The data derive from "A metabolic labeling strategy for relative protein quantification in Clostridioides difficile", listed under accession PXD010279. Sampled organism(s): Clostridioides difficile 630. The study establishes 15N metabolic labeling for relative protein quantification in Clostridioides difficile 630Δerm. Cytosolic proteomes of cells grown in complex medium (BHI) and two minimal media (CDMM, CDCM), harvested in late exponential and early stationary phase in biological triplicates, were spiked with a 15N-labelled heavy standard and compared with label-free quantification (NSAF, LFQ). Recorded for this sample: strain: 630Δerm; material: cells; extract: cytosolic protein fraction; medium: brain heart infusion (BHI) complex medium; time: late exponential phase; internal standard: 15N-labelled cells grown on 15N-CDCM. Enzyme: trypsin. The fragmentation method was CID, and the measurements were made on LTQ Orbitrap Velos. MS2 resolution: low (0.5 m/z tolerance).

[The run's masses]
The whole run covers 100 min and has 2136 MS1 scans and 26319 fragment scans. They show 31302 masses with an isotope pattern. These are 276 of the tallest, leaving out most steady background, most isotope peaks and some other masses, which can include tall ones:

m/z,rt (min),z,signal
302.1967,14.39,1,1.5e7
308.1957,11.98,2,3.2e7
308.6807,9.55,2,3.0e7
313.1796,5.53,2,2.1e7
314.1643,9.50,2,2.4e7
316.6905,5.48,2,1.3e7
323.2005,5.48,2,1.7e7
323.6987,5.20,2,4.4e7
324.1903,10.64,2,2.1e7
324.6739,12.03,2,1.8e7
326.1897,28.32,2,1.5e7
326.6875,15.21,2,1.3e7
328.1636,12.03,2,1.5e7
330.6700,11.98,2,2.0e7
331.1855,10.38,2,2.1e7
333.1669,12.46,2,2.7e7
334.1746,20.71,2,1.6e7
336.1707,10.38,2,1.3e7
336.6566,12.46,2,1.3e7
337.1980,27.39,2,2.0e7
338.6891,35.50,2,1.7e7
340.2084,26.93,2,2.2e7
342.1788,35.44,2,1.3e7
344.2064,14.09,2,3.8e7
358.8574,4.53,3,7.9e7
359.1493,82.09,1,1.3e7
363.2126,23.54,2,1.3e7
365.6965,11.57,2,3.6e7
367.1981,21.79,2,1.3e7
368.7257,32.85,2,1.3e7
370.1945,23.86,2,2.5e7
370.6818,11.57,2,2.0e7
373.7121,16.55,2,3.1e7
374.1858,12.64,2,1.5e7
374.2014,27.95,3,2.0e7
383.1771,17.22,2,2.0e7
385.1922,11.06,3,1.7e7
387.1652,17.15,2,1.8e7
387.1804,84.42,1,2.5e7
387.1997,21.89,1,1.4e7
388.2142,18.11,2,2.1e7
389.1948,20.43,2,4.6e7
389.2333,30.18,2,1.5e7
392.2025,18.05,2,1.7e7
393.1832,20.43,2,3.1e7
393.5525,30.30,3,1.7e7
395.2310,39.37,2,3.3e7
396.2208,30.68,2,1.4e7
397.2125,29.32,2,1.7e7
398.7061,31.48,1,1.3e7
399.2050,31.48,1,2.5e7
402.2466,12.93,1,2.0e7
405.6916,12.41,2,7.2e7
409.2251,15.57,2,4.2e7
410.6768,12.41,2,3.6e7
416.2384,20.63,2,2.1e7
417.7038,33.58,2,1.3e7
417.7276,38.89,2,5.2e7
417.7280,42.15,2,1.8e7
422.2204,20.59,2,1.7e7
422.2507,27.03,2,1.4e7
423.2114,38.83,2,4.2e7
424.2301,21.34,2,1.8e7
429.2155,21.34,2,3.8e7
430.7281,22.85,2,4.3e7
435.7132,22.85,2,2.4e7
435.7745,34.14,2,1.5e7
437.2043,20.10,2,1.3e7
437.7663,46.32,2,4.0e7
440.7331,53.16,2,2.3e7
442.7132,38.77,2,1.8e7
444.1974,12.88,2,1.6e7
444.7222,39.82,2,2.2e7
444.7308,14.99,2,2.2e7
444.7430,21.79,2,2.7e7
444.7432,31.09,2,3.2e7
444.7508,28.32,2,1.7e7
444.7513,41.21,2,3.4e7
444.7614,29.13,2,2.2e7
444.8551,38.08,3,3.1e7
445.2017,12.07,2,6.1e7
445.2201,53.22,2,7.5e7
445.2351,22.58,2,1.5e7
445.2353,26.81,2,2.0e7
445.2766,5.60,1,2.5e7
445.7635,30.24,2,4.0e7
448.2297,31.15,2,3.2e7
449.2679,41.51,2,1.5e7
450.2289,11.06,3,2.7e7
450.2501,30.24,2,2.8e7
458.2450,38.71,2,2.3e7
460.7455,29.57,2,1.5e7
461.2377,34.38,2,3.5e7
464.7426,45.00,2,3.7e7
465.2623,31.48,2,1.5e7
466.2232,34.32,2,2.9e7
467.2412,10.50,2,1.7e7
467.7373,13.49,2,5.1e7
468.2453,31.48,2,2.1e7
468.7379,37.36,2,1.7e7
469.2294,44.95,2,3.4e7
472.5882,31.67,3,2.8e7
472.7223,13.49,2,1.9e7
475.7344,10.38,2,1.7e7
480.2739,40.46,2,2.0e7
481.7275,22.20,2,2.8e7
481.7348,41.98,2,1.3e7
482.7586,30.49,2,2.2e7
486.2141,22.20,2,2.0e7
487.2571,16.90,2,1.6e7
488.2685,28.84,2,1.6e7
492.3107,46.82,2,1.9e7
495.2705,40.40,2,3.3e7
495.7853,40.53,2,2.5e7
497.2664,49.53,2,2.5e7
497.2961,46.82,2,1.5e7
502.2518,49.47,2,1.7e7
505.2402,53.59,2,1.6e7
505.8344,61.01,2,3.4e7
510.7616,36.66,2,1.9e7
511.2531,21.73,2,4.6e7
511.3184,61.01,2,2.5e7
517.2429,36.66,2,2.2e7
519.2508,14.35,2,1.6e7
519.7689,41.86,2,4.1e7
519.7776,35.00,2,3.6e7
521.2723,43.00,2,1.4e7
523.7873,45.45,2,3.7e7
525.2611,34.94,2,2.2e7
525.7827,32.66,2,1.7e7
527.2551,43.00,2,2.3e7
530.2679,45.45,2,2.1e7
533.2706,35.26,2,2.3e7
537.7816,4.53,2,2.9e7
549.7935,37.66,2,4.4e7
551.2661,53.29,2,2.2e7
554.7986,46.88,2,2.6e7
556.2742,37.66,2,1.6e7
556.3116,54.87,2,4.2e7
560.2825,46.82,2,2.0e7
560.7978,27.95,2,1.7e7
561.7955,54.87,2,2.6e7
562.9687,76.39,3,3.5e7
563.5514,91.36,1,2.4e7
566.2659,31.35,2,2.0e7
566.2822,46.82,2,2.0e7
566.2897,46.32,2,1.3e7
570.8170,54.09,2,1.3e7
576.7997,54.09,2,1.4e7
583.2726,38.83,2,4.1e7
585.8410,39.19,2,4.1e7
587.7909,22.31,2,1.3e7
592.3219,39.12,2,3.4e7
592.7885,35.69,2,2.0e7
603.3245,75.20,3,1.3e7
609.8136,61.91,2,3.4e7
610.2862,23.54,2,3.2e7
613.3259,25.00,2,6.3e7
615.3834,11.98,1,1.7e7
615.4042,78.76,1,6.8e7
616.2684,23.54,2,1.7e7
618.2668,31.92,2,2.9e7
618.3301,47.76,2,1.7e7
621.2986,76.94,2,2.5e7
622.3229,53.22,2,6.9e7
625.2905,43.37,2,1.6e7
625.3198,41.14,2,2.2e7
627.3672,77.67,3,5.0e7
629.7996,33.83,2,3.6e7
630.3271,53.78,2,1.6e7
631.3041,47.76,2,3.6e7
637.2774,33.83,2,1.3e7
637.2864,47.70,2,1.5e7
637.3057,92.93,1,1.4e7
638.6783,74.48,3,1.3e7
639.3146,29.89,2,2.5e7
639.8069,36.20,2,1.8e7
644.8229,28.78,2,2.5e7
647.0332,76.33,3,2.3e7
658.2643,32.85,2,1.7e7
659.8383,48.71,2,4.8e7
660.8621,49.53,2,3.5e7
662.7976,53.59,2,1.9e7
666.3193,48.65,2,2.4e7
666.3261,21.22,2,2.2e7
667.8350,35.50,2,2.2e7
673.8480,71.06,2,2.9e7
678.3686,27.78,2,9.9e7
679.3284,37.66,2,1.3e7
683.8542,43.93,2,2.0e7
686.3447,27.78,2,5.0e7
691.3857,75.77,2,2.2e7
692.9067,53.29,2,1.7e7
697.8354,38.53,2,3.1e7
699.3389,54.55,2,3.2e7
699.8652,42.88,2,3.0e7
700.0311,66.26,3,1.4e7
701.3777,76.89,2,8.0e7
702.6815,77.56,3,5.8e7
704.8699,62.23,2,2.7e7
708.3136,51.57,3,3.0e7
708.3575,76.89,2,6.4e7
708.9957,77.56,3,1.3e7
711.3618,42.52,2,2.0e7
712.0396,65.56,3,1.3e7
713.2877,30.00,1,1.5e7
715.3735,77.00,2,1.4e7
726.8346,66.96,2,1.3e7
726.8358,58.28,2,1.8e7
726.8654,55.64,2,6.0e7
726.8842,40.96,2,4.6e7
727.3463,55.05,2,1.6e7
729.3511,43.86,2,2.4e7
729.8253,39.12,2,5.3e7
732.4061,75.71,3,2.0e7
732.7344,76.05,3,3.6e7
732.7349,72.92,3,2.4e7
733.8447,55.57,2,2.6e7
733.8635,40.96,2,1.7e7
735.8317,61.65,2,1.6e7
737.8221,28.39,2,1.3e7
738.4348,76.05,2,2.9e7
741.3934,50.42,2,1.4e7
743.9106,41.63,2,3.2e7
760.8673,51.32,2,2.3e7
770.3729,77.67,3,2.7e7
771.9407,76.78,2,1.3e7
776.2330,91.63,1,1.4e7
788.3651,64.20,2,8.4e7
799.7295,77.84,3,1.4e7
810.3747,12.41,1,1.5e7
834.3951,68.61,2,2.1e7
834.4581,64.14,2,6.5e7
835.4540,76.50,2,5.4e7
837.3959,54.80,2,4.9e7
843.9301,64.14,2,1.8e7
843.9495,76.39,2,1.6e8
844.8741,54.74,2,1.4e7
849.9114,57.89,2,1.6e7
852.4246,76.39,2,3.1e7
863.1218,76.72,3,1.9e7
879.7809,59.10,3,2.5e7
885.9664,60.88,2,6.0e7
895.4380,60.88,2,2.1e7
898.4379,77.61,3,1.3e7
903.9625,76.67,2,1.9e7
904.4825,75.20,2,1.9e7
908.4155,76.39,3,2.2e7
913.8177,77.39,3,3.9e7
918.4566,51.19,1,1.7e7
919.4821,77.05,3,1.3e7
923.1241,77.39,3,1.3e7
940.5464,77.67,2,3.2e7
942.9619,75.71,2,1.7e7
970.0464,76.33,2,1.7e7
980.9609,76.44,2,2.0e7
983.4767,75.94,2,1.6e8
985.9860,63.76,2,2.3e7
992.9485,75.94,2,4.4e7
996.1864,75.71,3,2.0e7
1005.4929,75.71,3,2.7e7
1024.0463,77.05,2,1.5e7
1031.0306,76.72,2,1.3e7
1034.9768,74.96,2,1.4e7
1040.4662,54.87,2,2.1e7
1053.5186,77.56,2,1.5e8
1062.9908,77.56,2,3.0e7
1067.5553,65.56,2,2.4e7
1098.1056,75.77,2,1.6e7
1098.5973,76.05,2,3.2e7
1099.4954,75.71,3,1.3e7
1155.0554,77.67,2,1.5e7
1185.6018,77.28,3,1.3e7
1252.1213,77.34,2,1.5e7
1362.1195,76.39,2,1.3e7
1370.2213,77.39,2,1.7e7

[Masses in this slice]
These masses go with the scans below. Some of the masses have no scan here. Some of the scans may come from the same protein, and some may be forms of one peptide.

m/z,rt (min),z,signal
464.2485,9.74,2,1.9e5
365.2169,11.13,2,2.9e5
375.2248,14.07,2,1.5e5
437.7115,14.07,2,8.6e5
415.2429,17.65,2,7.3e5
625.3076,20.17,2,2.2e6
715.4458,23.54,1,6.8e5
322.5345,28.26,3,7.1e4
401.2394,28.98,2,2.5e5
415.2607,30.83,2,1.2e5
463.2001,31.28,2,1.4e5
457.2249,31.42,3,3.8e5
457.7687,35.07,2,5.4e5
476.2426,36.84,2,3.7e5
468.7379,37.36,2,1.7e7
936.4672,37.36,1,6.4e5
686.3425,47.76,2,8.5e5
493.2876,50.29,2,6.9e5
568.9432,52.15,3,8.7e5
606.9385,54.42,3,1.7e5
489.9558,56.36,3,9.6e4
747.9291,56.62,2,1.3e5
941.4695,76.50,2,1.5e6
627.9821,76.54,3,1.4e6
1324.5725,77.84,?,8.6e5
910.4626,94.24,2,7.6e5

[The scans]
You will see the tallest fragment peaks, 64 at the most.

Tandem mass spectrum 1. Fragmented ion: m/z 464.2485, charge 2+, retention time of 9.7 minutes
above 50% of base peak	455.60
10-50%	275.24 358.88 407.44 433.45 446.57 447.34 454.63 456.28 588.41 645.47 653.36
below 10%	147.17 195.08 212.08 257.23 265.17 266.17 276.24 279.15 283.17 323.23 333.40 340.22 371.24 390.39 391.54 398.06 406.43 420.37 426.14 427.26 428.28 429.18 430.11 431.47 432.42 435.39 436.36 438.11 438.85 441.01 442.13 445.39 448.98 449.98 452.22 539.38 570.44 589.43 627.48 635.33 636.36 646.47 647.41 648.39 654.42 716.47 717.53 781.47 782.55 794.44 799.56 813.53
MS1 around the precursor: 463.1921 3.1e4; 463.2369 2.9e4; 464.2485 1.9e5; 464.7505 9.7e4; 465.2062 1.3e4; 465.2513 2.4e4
Explained peaks: 147.17 is y1 | 195.08 is b2-NH3 | 212.08 is b2 | 257.23 is y2-H2O | 265.17 is b3-H2O | 266.17 is b3-NH3 | 275.24 is y2 | 283.17 is b3 | 340.22 is b4 | 358.88 is y7++ | 407.44 is y8++ | 455.60 is precursor-H2O++ | 588.41 is y5 | 589.43 is y5 isotope | 627.48 is y6-H2O | 635.33 is b7-H2O | 645.47 is y6 | 646.47 is y6 isotope | 653.36 is b7 | 654.42 is b7 isotope | 716.47 is y7 | 717.53 is y7 isotope | 781.47 is b8 | 782.55 is b8 isotope
First choice: NPAGPTDKK
Estimated confidence: 0.99
From: Iron-only hydrogenase,electron-transferring subunit HymB-like (CD630_34060, Q180Q4)

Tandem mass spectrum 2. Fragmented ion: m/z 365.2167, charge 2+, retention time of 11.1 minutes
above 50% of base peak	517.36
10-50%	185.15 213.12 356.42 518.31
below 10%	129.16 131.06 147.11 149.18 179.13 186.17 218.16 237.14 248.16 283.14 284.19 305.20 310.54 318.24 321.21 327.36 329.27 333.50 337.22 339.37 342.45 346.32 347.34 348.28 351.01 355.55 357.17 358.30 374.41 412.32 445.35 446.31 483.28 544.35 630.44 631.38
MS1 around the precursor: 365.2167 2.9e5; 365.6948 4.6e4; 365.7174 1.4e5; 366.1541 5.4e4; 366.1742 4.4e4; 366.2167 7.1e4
Explained peaks: 185.15 is a2 | 213.12 is b2 | 284.19 is b3 | 318.24 is y4 | 356.42 is precursor-H2O++ | 446.31 is y5 | 517.36 is y6 | 518.31 is y6 isotope | 630.44 is y7 | 631.38 is y7 isotope
First choice: VLAQGGGK
Estimated confidence: 0.99
From: Alanine--tRNA ligase (CD630_21630, Q185V2)

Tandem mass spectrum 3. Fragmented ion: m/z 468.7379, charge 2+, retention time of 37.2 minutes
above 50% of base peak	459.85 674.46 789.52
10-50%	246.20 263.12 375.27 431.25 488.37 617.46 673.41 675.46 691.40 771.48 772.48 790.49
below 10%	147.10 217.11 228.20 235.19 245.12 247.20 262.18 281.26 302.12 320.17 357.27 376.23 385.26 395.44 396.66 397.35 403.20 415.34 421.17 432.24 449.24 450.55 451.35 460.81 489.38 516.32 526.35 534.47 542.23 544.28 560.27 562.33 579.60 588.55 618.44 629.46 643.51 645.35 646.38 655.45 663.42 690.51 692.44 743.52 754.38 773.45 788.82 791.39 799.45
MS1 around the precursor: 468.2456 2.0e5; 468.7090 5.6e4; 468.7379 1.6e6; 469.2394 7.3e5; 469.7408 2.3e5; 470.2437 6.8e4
Explained peaks: 147.10 is y1 | 217.11 is a2 | 262.18 is y2 | 302.12 is b3 | 357.27 is y3-H2O | 375.27 is y3 | 376.23 is y3 isotope | 431.25 is b4-H2O | 432.24 is b4-H2O isotope | 449.24 is b4 | 459.85 is precursor-H2O++ | 488.37 is y4 | 489.38 is y4 isotope | 544.28 is b5-H2O | 562.33 is b5 | 617.46 is y5-H2O
First choice: EDGFIIDK
Estimated confidence: 0.99
From: Glucokinase, ROK family (CD630_22360, Q185B0)

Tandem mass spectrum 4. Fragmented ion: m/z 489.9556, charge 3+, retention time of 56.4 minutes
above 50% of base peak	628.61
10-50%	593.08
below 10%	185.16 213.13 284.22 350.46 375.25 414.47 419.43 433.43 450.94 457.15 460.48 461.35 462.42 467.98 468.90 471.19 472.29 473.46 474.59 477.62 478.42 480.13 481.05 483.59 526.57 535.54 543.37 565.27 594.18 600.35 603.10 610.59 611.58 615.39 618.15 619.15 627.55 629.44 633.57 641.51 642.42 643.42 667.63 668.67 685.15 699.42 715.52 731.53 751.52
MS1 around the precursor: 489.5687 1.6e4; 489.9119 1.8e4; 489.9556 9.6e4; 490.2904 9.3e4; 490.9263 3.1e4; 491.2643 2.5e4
Explained peaks: 185.16 is a2 | 213.13 is b2 | 414.47 is y7++ | 471.19 is y8++ or y4-NH3 | 535.54 is y9++ | 593.08 is y10++ | 628.61 is y11++ | 685.15 is y12++
First choice: VLADELKPNLSLR
Estimated confidence: 0.99
From: Iron-only hydrogenase,electron-transferring subunit HymB-like (CD630_34060, Q180Q4)

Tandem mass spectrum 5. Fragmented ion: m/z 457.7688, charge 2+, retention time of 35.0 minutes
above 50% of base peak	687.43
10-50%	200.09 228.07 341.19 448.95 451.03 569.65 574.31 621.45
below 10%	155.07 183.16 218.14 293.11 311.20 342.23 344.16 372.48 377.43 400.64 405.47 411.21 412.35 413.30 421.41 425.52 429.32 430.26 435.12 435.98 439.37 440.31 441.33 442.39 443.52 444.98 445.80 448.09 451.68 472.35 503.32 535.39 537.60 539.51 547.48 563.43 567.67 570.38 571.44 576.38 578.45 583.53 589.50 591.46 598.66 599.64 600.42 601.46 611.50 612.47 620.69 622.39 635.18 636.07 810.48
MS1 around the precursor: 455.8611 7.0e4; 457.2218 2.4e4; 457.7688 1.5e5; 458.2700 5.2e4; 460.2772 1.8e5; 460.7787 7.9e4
Explained peaks: 200.09 is a2 | 228.07 is b2 | 341.19 is b3 | 412.35 is b4 | 448.95 is precursor-H2O++ | 503.32 is y4 | 574.31 is y5 | 687.43 is y6
First choice: NIIAENIK
Estimated confidence: 0.50
Next best: something else [0.50]
From: Peptidase, M20D family (CD630_32210, Q17ZW3), if the peptide is right

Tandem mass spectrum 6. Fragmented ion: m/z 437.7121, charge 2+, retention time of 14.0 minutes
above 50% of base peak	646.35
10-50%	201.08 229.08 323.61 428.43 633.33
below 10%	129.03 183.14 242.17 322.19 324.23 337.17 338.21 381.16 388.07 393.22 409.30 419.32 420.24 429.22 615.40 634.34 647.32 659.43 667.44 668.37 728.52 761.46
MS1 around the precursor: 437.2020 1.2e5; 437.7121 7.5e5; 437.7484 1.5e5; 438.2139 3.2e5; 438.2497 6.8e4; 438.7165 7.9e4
Explained peaks: 129.03 is y1-H2O | 201.08 is a2 | 229.08 is b2 | 323.61 is y6++ | 428.43 is precursor-H2O++ | 646.35 is y6 | 647.32 is y6 isotope
First choice: VEPSDAEK
Estimated confidence: 0.50
Next best: something else [0.50]
From: Iron-only hydrogenase,electron-transferring subunit HymB-like (CD630_34060, Q180Q4), if the peptide is right

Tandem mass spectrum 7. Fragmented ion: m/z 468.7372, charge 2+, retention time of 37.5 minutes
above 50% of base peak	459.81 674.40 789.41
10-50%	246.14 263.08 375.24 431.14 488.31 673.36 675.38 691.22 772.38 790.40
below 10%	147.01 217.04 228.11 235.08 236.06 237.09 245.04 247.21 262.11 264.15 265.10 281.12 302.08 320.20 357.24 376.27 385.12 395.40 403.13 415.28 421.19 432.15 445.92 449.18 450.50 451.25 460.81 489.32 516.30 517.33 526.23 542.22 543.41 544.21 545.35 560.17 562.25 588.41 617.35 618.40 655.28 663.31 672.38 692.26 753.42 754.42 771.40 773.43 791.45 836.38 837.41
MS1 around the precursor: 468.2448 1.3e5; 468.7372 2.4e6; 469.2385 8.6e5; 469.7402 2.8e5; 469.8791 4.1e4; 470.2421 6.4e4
The same precursor as scan 3 and at about the same time. The peaks in common include that scan's b3, b4, b5, y1, y2, y3 and y4.
Explained peaks: 147.01 is y1 | 217.04 is a2 | 262.11 is y2 | 302.08 is b3 | 357.24 is y3-H2O | 375.24 is y3 | 376.27 is y3 isotope | 431.14 is b4-H2O | 432.15 is b4-H2O isotope | 449.18 is b4 | 459.81 is precursor-H2O++ | 488.31 is y4 | 489.32 is y4 isotope | 544.21 is b5-H2O | 545.35 is b5-H2O isotope | 562.25 is b5 | 617.35 is y5-H2O | 674.40 is y6-H2O | 772.38 is b7-H2O | 773.43 is b7-H2O isotope | 789.41 is y7-H2O
First choice: EDGFIIDK
Estimated confidence: 0.98
From: Glucokinase, ROK family (CD630_22360, Q185B0)

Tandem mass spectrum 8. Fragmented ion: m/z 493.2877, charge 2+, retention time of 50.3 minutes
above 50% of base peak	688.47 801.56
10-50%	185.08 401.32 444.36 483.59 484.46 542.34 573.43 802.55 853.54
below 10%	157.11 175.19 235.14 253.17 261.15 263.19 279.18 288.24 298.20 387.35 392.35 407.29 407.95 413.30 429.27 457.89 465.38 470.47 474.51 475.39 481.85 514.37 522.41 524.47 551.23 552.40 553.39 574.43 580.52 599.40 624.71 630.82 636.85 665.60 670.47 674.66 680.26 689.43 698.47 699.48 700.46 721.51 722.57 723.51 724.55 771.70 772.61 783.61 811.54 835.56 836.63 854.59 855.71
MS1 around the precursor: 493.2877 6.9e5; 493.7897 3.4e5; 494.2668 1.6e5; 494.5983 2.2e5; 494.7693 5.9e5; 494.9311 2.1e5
Explained peaks: 157.11 is a2 or y1-H2O | 175.19 is y1 | 185.08 is b2 | 288.24 is y2 | 298.20 is b3 | 387.35 is y3 | 401.32 is y7++ | 413.30 is b4 | 444.36 is y4 | 457.89 is y8++ | 524.47 is b5-H2O | 542.34 is b5 | 573.43 is y5 | 574.43 is y5 isotope | 599.40 is b6 | 688.47 is y6 | 689.43 is y6 isotope | 698.47 is b7 | 699.48 is b7 isotope | 801.56 is y7 | 802.55 is y7 isotope | 811.54 is b8
First choice: ALIDEGVLR
Estimated confidence: 0.99
From: Peptidase, M20D family (CD630_32210, Q17ZW3)

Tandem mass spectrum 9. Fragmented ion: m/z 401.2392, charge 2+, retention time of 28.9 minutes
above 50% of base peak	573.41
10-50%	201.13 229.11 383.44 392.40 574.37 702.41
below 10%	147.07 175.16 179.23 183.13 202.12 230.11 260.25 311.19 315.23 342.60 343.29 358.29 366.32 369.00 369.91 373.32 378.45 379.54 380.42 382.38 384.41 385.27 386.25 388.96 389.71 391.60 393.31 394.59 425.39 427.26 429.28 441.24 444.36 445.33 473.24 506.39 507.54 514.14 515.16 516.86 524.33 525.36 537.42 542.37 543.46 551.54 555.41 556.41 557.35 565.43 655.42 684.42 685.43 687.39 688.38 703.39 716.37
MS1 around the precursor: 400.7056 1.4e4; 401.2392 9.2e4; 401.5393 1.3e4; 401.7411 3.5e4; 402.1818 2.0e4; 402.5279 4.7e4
Explained peaks: 147.07 is y1 | 201.13 is a2 | 229.11 is b2 | 260.25 is y2 | 358.29 is b3 | 373.32 is y3 | 392.40 is precursor-H2O++ | 444.36 is y4 | 445.33 is y4 isotope | 542.37 is b5 | 543.46 is b5 isotope | 555.41 is y5-H2O | 573.41 is y5 | 574.37 is y5 isotope | 655.42 is b6 | 684.42 is y6-H2O | 702.41 is y6 | 703.39 is y6 isotope
First choice: VEEALIK
Estimated confidence: 0.99
From: Alanine--tRNA ligase (CD630_21630, Q185V2)

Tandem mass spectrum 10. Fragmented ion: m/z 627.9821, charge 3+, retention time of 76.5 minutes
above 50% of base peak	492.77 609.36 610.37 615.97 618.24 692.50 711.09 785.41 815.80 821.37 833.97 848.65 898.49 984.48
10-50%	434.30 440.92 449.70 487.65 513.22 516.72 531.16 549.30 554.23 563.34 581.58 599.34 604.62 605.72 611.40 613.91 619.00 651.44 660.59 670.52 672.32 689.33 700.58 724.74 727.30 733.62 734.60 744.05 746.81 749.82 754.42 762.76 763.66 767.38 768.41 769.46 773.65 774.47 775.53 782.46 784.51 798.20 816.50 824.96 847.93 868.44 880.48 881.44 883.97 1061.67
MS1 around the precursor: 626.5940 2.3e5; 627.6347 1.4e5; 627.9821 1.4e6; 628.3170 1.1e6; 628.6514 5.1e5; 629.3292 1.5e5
Explained peaks: 434.30 is y4 | 440.92 is b8-H2O++ | 449.70 is b8++ | 492.77 is y8++ | 531.16 is b9++ | 549.30 is y9++ | 563.34 is y5 | 651.44 is b11-H2O++ | 660.59 is b11++ | 670.52 is y11++ | 672.32 is b6 | 692.50 is y6 | 767.38 is b7-H2O | 768.41 is b13++ | 784.51 is y13++ | 785.41 is b7 | 821.37 is y7 | 824.96 is b14++ | 833.97 is y14++ | 868.44 is b15++ | 898.49 is b8 | 984.48 is y8 | 1061.67 is b9
First choice: NTVVEELLYEEESLSK
Estimated confidence: 0.99
From: Iron-only hydrogenase,electron-transferring subunit HymB-like (CD630_34060, Q180Q4)

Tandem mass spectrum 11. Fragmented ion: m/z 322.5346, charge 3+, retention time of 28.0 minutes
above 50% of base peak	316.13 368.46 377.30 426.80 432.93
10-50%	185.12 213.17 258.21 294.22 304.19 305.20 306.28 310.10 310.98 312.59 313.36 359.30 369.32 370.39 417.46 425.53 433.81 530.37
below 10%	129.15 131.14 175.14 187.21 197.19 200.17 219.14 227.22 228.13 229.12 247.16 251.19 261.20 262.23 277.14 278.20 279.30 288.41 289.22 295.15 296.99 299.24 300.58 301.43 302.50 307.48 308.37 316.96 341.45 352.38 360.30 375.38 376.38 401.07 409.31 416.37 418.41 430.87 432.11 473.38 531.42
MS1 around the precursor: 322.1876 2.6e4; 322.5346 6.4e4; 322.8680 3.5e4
Explained peaks: 175.14 is y1 | 185.12 is a2 | 213.17 is b2 | 313.36 is y5++ or a3 | 377.30 is y6++ | 426.80 is y7++
First choice: IVQSHLIR
Estimated confidence: 0.95
From: Iron-only hydrogenase,electron-transferring subunit HymB-like (CD630_34060, Q180Q4)

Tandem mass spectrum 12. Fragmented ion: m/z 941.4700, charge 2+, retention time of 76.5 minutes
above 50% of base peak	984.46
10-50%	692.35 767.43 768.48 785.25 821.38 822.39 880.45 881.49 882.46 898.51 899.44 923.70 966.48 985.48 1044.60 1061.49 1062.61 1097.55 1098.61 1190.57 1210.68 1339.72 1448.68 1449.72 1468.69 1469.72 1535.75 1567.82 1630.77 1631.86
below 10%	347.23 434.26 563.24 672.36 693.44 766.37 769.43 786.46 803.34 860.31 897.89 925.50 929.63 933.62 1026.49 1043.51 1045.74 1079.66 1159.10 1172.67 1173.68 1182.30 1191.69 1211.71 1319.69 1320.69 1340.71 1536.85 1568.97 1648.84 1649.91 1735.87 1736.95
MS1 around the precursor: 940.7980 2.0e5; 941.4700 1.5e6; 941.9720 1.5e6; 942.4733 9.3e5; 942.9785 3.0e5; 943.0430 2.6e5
Same neutral mass as scan 10, at another charge and at about the same time. Shared peaks include that scan's b6, b8, b9, y4, y5, y6, y7 and y8.
Explained peaks: 347.23 is y3 | 434.26 is y4 | 563.24 is y5 | 672.36 is b6 | 692.35 is y6 | 693.44 is y6 isotope | 767.43 is b7-H2O | 803.34 is y7-H2O | 821.38 is y7 | 822.39 is y7 isotope | 880.45 is b8-H2O | 881.49 is b8-NH3 | 882.46 is b8-NH3 isotope | 898.51 is b8 | 899.44 is b8 isotope | 966.48 is y8-H2O | 984.46 is y8 | 985.48 is y8 isotope | 1043.51 is b9-H2O | 1044.60 is b9-NH3 | 1045.74 is b9-NH3 isotope | 1061.49 is b9 | 1062.61 is b9 isotope | 1079.66 is y9-H2O | 1097.55 is y9 | 1098.61 is y9 isotope | 1172.67 is b10-H2O | 1173.68 is b10-NH3 | 1190.57 is b10 | 1191.69 is b10 isotope | 1210.68 is y10 | 1211.71 is y10 isotope | 1319.69 is b11 | 1320.69 is b11 isotope | 1339.72 is y11 | 1340.71 is y11 isotope | 1448.68 is b12 | 1449.72 is b12 isotope | 1468.69 is y12 | 1469.72 is y12 isotope | 1535.75 is b13 | 1536.85 is b13 isotope | 1567.82 is y13 | 1568.97 is y13 isotope | 1630.77 is b14-H2O | 1631.86 is b14-H2O isotope | 1735.87 is b15 | 1736.95 is b15 isotope
First choice: NTVVEELLYEEESLSK
Estimated confidence: 0.99
From: Iron-only hydrogenase,electron-transferring subunit HymB-like (CD630_34060, Q180Q4)

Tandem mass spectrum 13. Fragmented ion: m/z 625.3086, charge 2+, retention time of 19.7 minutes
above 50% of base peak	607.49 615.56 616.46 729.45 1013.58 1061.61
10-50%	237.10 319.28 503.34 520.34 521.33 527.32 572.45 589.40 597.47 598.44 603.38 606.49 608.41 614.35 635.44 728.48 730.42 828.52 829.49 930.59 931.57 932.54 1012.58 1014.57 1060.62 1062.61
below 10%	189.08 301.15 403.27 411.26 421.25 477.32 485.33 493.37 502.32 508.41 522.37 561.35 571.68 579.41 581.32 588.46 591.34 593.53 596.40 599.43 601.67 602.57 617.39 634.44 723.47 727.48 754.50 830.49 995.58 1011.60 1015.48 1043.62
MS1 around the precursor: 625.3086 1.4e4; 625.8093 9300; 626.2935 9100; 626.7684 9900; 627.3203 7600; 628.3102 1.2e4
Explained peaks: none
First choice: none found

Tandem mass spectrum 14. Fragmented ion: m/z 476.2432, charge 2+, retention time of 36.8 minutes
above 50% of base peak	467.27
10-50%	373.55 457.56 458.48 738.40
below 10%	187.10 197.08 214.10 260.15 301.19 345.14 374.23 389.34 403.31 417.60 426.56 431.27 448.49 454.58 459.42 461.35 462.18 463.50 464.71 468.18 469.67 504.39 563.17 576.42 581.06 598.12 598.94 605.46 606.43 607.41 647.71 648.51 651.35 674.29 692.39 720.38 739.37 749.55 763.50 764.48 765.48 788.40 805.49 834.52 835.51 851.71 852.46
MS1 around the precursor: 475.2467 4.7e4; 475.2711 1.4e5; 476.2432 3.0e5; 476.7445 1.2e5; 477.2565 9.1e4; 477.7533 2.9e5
Explained peaks: 197.08 is b2-NH3 | 214.10 is b2 | 260.15 is y2 | 467.27 is precursor-H2O++ | 504.39 is y4 | 651.35 is y5 | 720.38 is y6-H2O | 738.40 is y6 | 739.37 is y6 isotope | 852.46 is y7
First choice: VNSFDELK
Estimated confidence: 0.99
From: Iron-only hydrogenase,electron-transferring subunit HymB-like (CD630_34060, Q180Q4)

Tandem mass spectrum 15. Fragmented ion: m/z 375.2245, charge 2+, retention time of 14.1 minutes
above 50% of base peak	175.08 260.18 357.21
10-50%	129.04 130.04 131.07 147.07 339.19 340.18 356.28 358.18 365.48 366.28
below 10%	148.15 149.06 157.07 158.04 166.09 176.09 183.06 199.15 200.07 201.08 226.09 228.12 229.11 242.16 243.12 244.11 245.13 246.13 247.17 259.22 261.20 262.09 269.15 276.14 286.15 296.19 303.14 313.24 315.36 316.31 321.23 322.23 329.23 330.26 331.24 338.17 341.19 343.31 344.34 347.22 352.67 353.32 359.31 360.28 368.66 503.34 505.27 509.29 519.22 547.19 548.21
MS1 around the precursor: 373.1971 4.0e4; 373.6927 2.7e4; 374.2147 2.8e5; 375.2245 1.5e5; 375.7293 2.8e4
Explained peaks: none
First choice: no reliable match

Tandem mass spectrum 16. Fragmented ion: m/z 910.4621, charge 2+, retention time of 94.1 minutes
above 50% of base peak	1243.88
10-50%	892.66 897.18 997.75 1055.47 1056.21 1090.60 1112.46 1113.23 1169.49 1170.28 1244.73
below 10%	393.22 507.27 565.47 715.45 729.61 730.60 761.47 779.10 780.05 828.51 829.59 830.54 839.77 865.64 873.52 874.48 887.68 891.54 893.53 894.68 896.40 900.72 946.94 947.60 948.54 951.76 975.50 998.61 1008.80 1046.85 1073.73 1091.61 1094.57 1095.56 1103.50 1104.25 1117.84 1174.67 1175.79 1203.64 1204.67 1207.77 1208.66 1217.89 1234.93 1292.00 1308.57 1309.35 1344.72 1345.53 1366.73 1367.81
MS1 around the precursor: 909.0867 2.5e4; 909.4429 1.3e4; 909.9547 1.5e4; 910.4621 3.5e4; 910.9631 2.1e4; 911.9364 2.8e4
Explained peaks: 729.61 is y7 | 730.60 is b7 | 975.50 is y9 | 1090.60 is y10 | 1203.64 is y11 | 1204.67 is y11 isotope | 1366.73 is y12 | 1367.81 is y12 isotope
First choice: GPIDAYLDMDGIIDLAK
Estimated confidence: 0.90
From: Pyruvate carboxylase (pycA, Q18CA4)

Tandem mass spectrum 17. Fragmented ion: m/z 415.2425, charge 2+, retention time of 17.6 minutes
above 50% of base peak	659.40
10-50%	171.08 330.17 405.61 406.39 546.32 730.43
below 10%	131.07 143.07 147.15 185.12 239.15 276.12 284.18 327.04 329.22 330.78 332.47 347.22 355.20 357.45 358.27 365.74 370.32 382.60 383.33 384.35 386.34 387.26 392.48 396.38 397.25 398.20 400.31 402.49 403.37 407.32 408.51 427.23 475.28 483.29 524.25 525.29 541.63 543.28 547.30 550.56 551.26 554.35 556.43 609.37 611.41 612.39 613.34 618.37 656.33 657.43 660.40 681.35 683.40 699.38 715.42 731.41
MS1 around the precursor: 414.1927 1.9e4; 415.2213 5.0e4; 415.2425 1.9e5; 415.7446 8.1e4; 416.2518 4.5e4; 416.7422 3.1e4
Explained peaks: 143.07 is a2 | 171.08 is b2 | 284.18 is b3 | 329.22 is y3-H2O | 330.17 is y3-NH3 or y6++ | 347.22 is y3 | 355.20 is b4 | 406.39 is precursor-H2O++ | 475.28 is y4 | 546.32 is y5 | 547.30 is y5 isotope | 659.40 is y6 | 660.40 is y6 isotope | 683.40 is b7 | 730.43 is y7 | 731.41 is y7 isotope
First choice: VAIAQAEK
Estimated confidence: 0.99
From: Iron-only hydrogenase,electron-transferring subunit HymB-like (CD630_34060, Q180Q4)

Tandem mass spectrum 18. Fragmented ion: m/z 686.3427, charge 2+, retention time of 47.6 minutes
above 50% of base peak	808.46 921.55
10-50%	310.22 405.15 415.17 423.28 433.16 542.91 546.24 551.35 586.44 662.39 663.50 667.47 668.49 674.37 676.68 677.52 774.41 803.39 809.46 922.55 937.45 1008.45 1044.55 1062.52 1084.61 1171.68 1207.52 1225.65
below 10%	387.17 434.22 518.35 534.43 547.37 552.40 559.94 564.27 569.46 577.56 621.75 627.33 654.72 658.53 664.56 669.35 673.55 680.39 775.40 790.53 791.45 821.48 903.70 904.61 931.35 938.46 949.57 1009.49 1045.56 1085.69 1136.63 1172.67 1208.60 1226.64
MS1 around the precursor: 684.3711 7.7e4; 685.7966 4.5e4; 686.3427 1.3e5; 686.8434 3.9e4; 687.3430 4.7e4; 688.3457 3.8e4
Explained peaks: 310.22 is y2 | 423.28 is y3 | 433.16 is b4-H2O | 542.91 is y8++ | 546.24 is b5-H2O | 547.37 is b5-H2O isotope | 551.35 is y4 | 552.40 is y4 isotope | 564.27 is b5 | 586.44 is y9++ | 662.39 is y5-H2O | 663.50 is y5-H2O isotope | 674.37 is b6-H2O | 677.52 is precursor-H2O++ | 680.39 is y5 | 790.53 is y6-H2O | 791.45 is y6-NH3 | 803.39 is b7-H2O | 808.46 is y6 | 809.46 is y6 isotope | 821.48 is b7 | 921.55 is y7 | 922.55 is y7 isotope | 931.35 is b8-H2O | 949.57 is b8 | 1044.55 is b9-H2O | 1062.52 is b9 | 1084.61 is y8 | 1085.69 is y8 isotope | 1171.68 is y9 | 1172.67 is y9 isotope | 1207.52 is b10-H2O | 1225.65 is b10 | 1226.64 is b10 isotope
First choice: EASYLQEQLYK
Estimated confidence: 0.99
From: Peptidase, M20D family (CD630_32210, Q17ZW3)

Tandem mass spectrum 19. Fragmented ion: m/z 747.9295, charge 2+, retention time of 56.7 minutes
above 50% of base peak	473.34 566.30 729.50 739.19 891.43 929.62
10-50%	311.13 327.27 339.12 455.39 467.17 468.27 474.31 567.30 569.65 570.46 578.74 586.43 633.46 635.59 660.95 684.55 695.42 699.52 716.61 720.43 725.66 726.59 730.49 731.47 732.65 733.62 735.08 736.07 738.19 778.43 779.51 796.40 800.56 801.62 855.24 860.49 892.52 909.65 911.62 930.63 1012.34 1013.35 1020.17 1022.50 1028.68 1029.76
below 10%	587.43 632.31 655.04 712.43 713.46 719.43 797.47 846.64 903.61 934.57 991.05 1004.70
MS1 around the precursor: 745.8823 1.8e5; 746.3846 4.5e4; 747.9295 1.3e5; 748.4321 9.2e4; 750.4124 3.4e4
Explained peaks: 311.13 is a3 | 339.12 is b3 | 467.17 is b4 | 468.27 is b4 isotope | 473.34 is y4 | 474.31 is y4 isotope | 566.30 is b5 | 567.30 is b5 isotope | 586.43 is y5 | 587.43 is y5 isotope | 635.59 is y11++ | 695.42 is b6 | 699.52 is y6 | 739.19 is precursor-H2O++ | 778.43 is b7-H2O | 779.51 is b7-H2O isotope | 796.40 is b7 | 797.47 is b7 isotope | 800.56 is y7 | 801.62 is y7 isotope | 909.65 is b8 | 911.62 is y8-H2O | 929.62 is y8 | 930.63 is y8 isotope | 1022.50 is b9 | 1028.68 is y9 | 1029.76 is y9 isotope
First choice: (pyro)-QNIQVETLLPTKK
Estimated confidence: 0.99
From: Alanine--tRNA ligase (CD630_21630, Q185V2)

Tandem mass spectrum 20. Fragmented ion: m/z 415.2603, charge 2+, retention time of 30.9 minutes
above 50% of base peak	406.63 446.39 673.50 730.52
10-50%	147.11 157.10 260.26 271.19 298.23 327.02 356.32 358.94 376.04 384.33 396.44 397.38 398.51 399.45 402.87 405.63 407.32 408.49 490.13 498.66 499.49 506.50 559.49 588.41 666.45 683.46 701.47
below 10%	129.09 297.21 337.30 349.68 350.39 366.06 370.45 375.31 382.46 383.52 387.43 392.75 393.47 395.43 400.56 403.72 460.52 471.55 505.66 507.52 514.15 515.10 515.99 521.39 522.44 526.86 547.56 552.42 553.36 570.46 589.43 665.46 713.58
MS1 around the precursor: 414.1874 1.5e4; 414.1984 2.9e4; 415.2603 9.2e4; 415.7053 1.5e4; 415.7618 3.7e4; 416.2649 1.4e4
Explained peaks: 129.09 is a2 or y1-H2O | 147.11 is y1 | 157.10 is b2 | 260.26 is y2 | 271.19 is b3 | 337.30 is y6++ | 384.33 is b4 | 406.63 is precursor-H2O++ | 446.39 is y4 | 552.42 is b6-H2O | 553.36 is b6-NH3 | 559.49 is y5 | 570.46 is b6 | 665.46 is b7-H2O | 666.45 is b7-NH3 | 673.50 is y6 | 683.46 is b7 | 730.52 is y7
First choice: VGNISVIK
Estimated confidence: 0.99
From: Alanine--tRNA ligase (CD630_21630, Q185V2)

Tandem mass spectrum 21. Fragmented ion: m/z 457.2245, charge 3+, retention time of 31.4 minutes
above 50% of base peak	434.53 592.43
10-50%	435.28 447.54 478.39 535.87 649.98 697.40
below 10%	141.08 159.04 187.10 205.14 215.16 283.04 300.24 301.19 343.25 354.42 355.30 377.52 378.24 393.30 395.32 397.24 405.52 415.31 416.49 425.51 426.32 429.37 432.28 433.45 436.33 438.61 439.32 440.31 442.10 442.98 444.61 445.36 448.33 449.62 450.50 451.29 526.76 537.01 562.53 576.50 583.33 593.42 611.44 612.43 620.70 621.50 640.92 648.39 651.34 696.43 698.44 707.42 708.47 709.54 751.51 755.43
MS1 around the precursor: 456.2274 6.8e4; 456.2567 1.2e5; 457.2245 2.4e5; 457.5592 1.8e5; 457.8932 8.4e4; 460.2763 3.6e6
Explained peaks: 187.10 is b2 | 478.39 is y9++ | 535.87 is y10++ | 592.43 is y11++ | 649.98 is y12++
First choice: ADIDGLHSEEGVK
Estimated confidence: 0.99
From: Peptidase, M20D family (CD630_32210, Q17ZW3)

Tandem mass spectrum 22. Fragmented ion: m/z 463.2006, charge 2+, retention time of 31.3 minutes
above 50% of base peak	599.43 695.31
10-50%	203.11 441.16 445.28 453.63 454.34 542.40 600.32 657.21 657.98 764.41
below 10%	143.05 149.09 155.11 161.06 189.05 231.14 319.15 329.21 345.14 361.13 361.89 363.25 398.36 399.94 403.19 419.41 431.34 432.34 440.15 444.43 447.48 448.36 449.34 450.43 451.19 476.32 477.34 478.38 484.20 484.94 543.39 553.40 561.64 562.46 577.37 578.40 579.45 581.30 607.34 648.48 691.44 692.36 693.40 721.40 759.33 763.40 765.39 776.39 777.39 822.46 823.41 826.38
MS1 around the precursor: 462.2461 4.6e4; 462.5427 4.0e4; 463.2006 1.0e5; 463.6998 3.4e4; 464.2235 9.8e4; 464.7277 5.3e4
Explained peaks: 203.11 is a2 | 231.14 is b2 | 319.15 is y3 | 345.14 is b3 | 454.34 is precursor-H2O++ | 476.32 is b4 | 581.30 is y5 | 607.34 is b5 | 695.31 is y6 | 826.38 is y7
First choice: VMNMMGDK
Estimated confidence: 0.99
From: Pyruvate carboxylase (pycA, Q18CA4)

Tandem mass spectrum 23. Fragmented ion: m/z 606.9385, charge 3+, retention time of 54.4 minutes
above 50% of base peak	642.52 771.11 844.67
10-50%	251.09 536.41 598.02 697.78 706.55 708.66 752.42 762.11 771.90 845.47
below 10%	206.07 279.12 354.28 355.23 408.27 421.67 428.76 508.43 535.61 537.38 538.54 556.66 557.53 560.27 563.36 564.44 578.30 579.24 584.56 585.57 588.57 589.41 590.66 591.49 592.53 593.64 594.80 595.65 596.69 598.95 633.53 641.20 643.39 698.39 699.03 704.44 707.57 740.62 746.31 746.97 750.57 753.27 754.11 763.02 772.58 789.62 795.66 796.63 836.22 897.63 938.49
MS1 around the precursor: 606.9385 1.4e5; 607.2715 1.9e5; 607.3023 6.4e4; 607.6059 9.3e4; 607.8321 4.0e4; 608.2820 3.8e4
Explained peaks: 251.09 is a2 | 279.12 is b2 | 408.27 is b3 | 536.41 is y10++ or b4 | 589.41 is b11-H2O++ | 598.02 is b11++ | 642.52 is y12++ | 697.78 is y13-NH3++ or y13-H2O++ | 706.55 is y13++ | 762.11 is y14-H2O++ | 771.11 is y14++ | 844.67 is y15++
First choice: MFEQPDGGDAFDKFSK
Estimated confidence: 0.90
From: Peptidase, M16 family (CD630_26600, Q182Z3)

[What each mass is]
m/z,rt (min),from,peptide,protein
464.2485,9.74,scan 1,NPAGPTDKK,"Iron-only hydrogenase,electron-transferring subunit HymB-like (Q180Q4)"
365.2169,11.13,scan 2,VLAQGGGK,Alanine--tRNA ligase (Q185V2)
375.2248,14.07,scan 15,unassigned,-
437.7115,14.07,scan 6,VEPSDAEK (uncertain),"Iron-only hydrogenase,electron-transferring subunit HymB-like (Q180Q4), if the peptide is right"
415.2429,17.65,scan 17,VAIAQAEK,"Iron-only hydrogenase,electron-transferring subunit HymB-like (Q180Q4)"
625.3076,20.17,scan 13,unassigned,-
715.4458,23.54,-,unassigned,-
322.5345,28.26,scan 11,IVQSHLIR,"Iron-only hydrogenase,electron-transferring subunit HymB-like (Q180Q4)"
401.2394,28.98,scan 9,VEEALIK,Alanine--tRNA ligase (Q185V2)
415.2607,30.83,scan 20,VGNISVIK,Alanine--tRNA ligase (Q185V2)
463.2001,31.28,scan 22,VMNMMGDK,pycA
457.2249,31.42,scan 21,ADIDGLHSEEGVK,"Peptidase, M20D family (Q17ZW3)"
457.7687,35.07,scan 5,NIIAENIK (only a guess),"Peptidase, M20D family (Q17ZW3), if the peptide is right"
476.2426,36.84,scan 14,VNSFDELK,"Iron-only hydrogenase,electron-transferring subunit HymB-like (Q180Q4)"
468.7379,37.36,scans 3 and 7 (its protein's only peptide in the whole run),EDGFIIDK,"Glucokinase, ROK family (Q185B0) (rests on one peptide)"
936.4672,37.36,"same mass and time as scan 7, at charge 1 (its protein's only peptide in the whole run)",EDGFIIDK,"Glucokinase, ROK family (Q185B0) (rests on one peptide)"
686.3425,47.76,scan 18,EASYLQEQLYK,"Peptidase, M20D family (Q17ZW3)"
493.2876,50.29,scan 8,ALIDEGVLR,"Peptidase, M20D family (Q17ZW3)"
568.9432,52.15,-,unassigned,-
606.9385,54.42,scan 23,MFEQPDGGDAFDKFSK,"Peptidase, M16 family (Q182Z3)"
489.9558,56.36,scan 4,VLADELKPNLSLR,"Iron-only hydrogenase,electron-transferring subunit HymB-like (Q180Q4)"
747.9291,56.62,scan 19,(pyro)-QNIQVETLLPTKK,Alanine--tRNA ligase (Q185V2)
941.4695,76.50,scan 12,NTVVEELLYEEESLSK,"Iron-only hydrogenase,electron-transferring subunit HymB-like (Q180Q4)"
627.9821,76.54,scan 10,NTVVEELLYEEESLSK,"Iron-only hydrogenase,electron-transferring subunit HymB-like (Q180Q4)"
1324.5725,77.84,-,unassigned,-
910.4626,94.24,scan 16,GPIDAYLDMDGIIDLAK,pycA

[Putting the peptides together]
- Scans 1, 4, 10, 11, 12, 14 and 17: 6 peptides of Iron-only hydrogenase,electron-transferring subunit HymB-like (CD630_34060, Q180Q4). These scans cover residues 4-24, 107-130, 213-221 and 281-288 of its 628 residues. Scan 6 may belong here too.
- Scans 2, 9, 19 and 20: 4 peptides of Alanine--tRNA ligase (CD630_21630, Q185V2). These scans cover residues 150-162, 265-271, 294-301 and 372-379 of its 399 residues.
- Scans 8, 18 and 21: 3 peptides of Peptidase, M20D family (CD630_32210, Q17ZW3). These scans cover residues 3-13, 71-83 and 129-137 of its 372 residues. Scan 5 may belong here too.
- Scans 16 and 22: 2 peptides of Pyruvate carboxylase (pycA, Q18CA4). These scans cover residues 59-75 and 113-120 of its 1143 residues.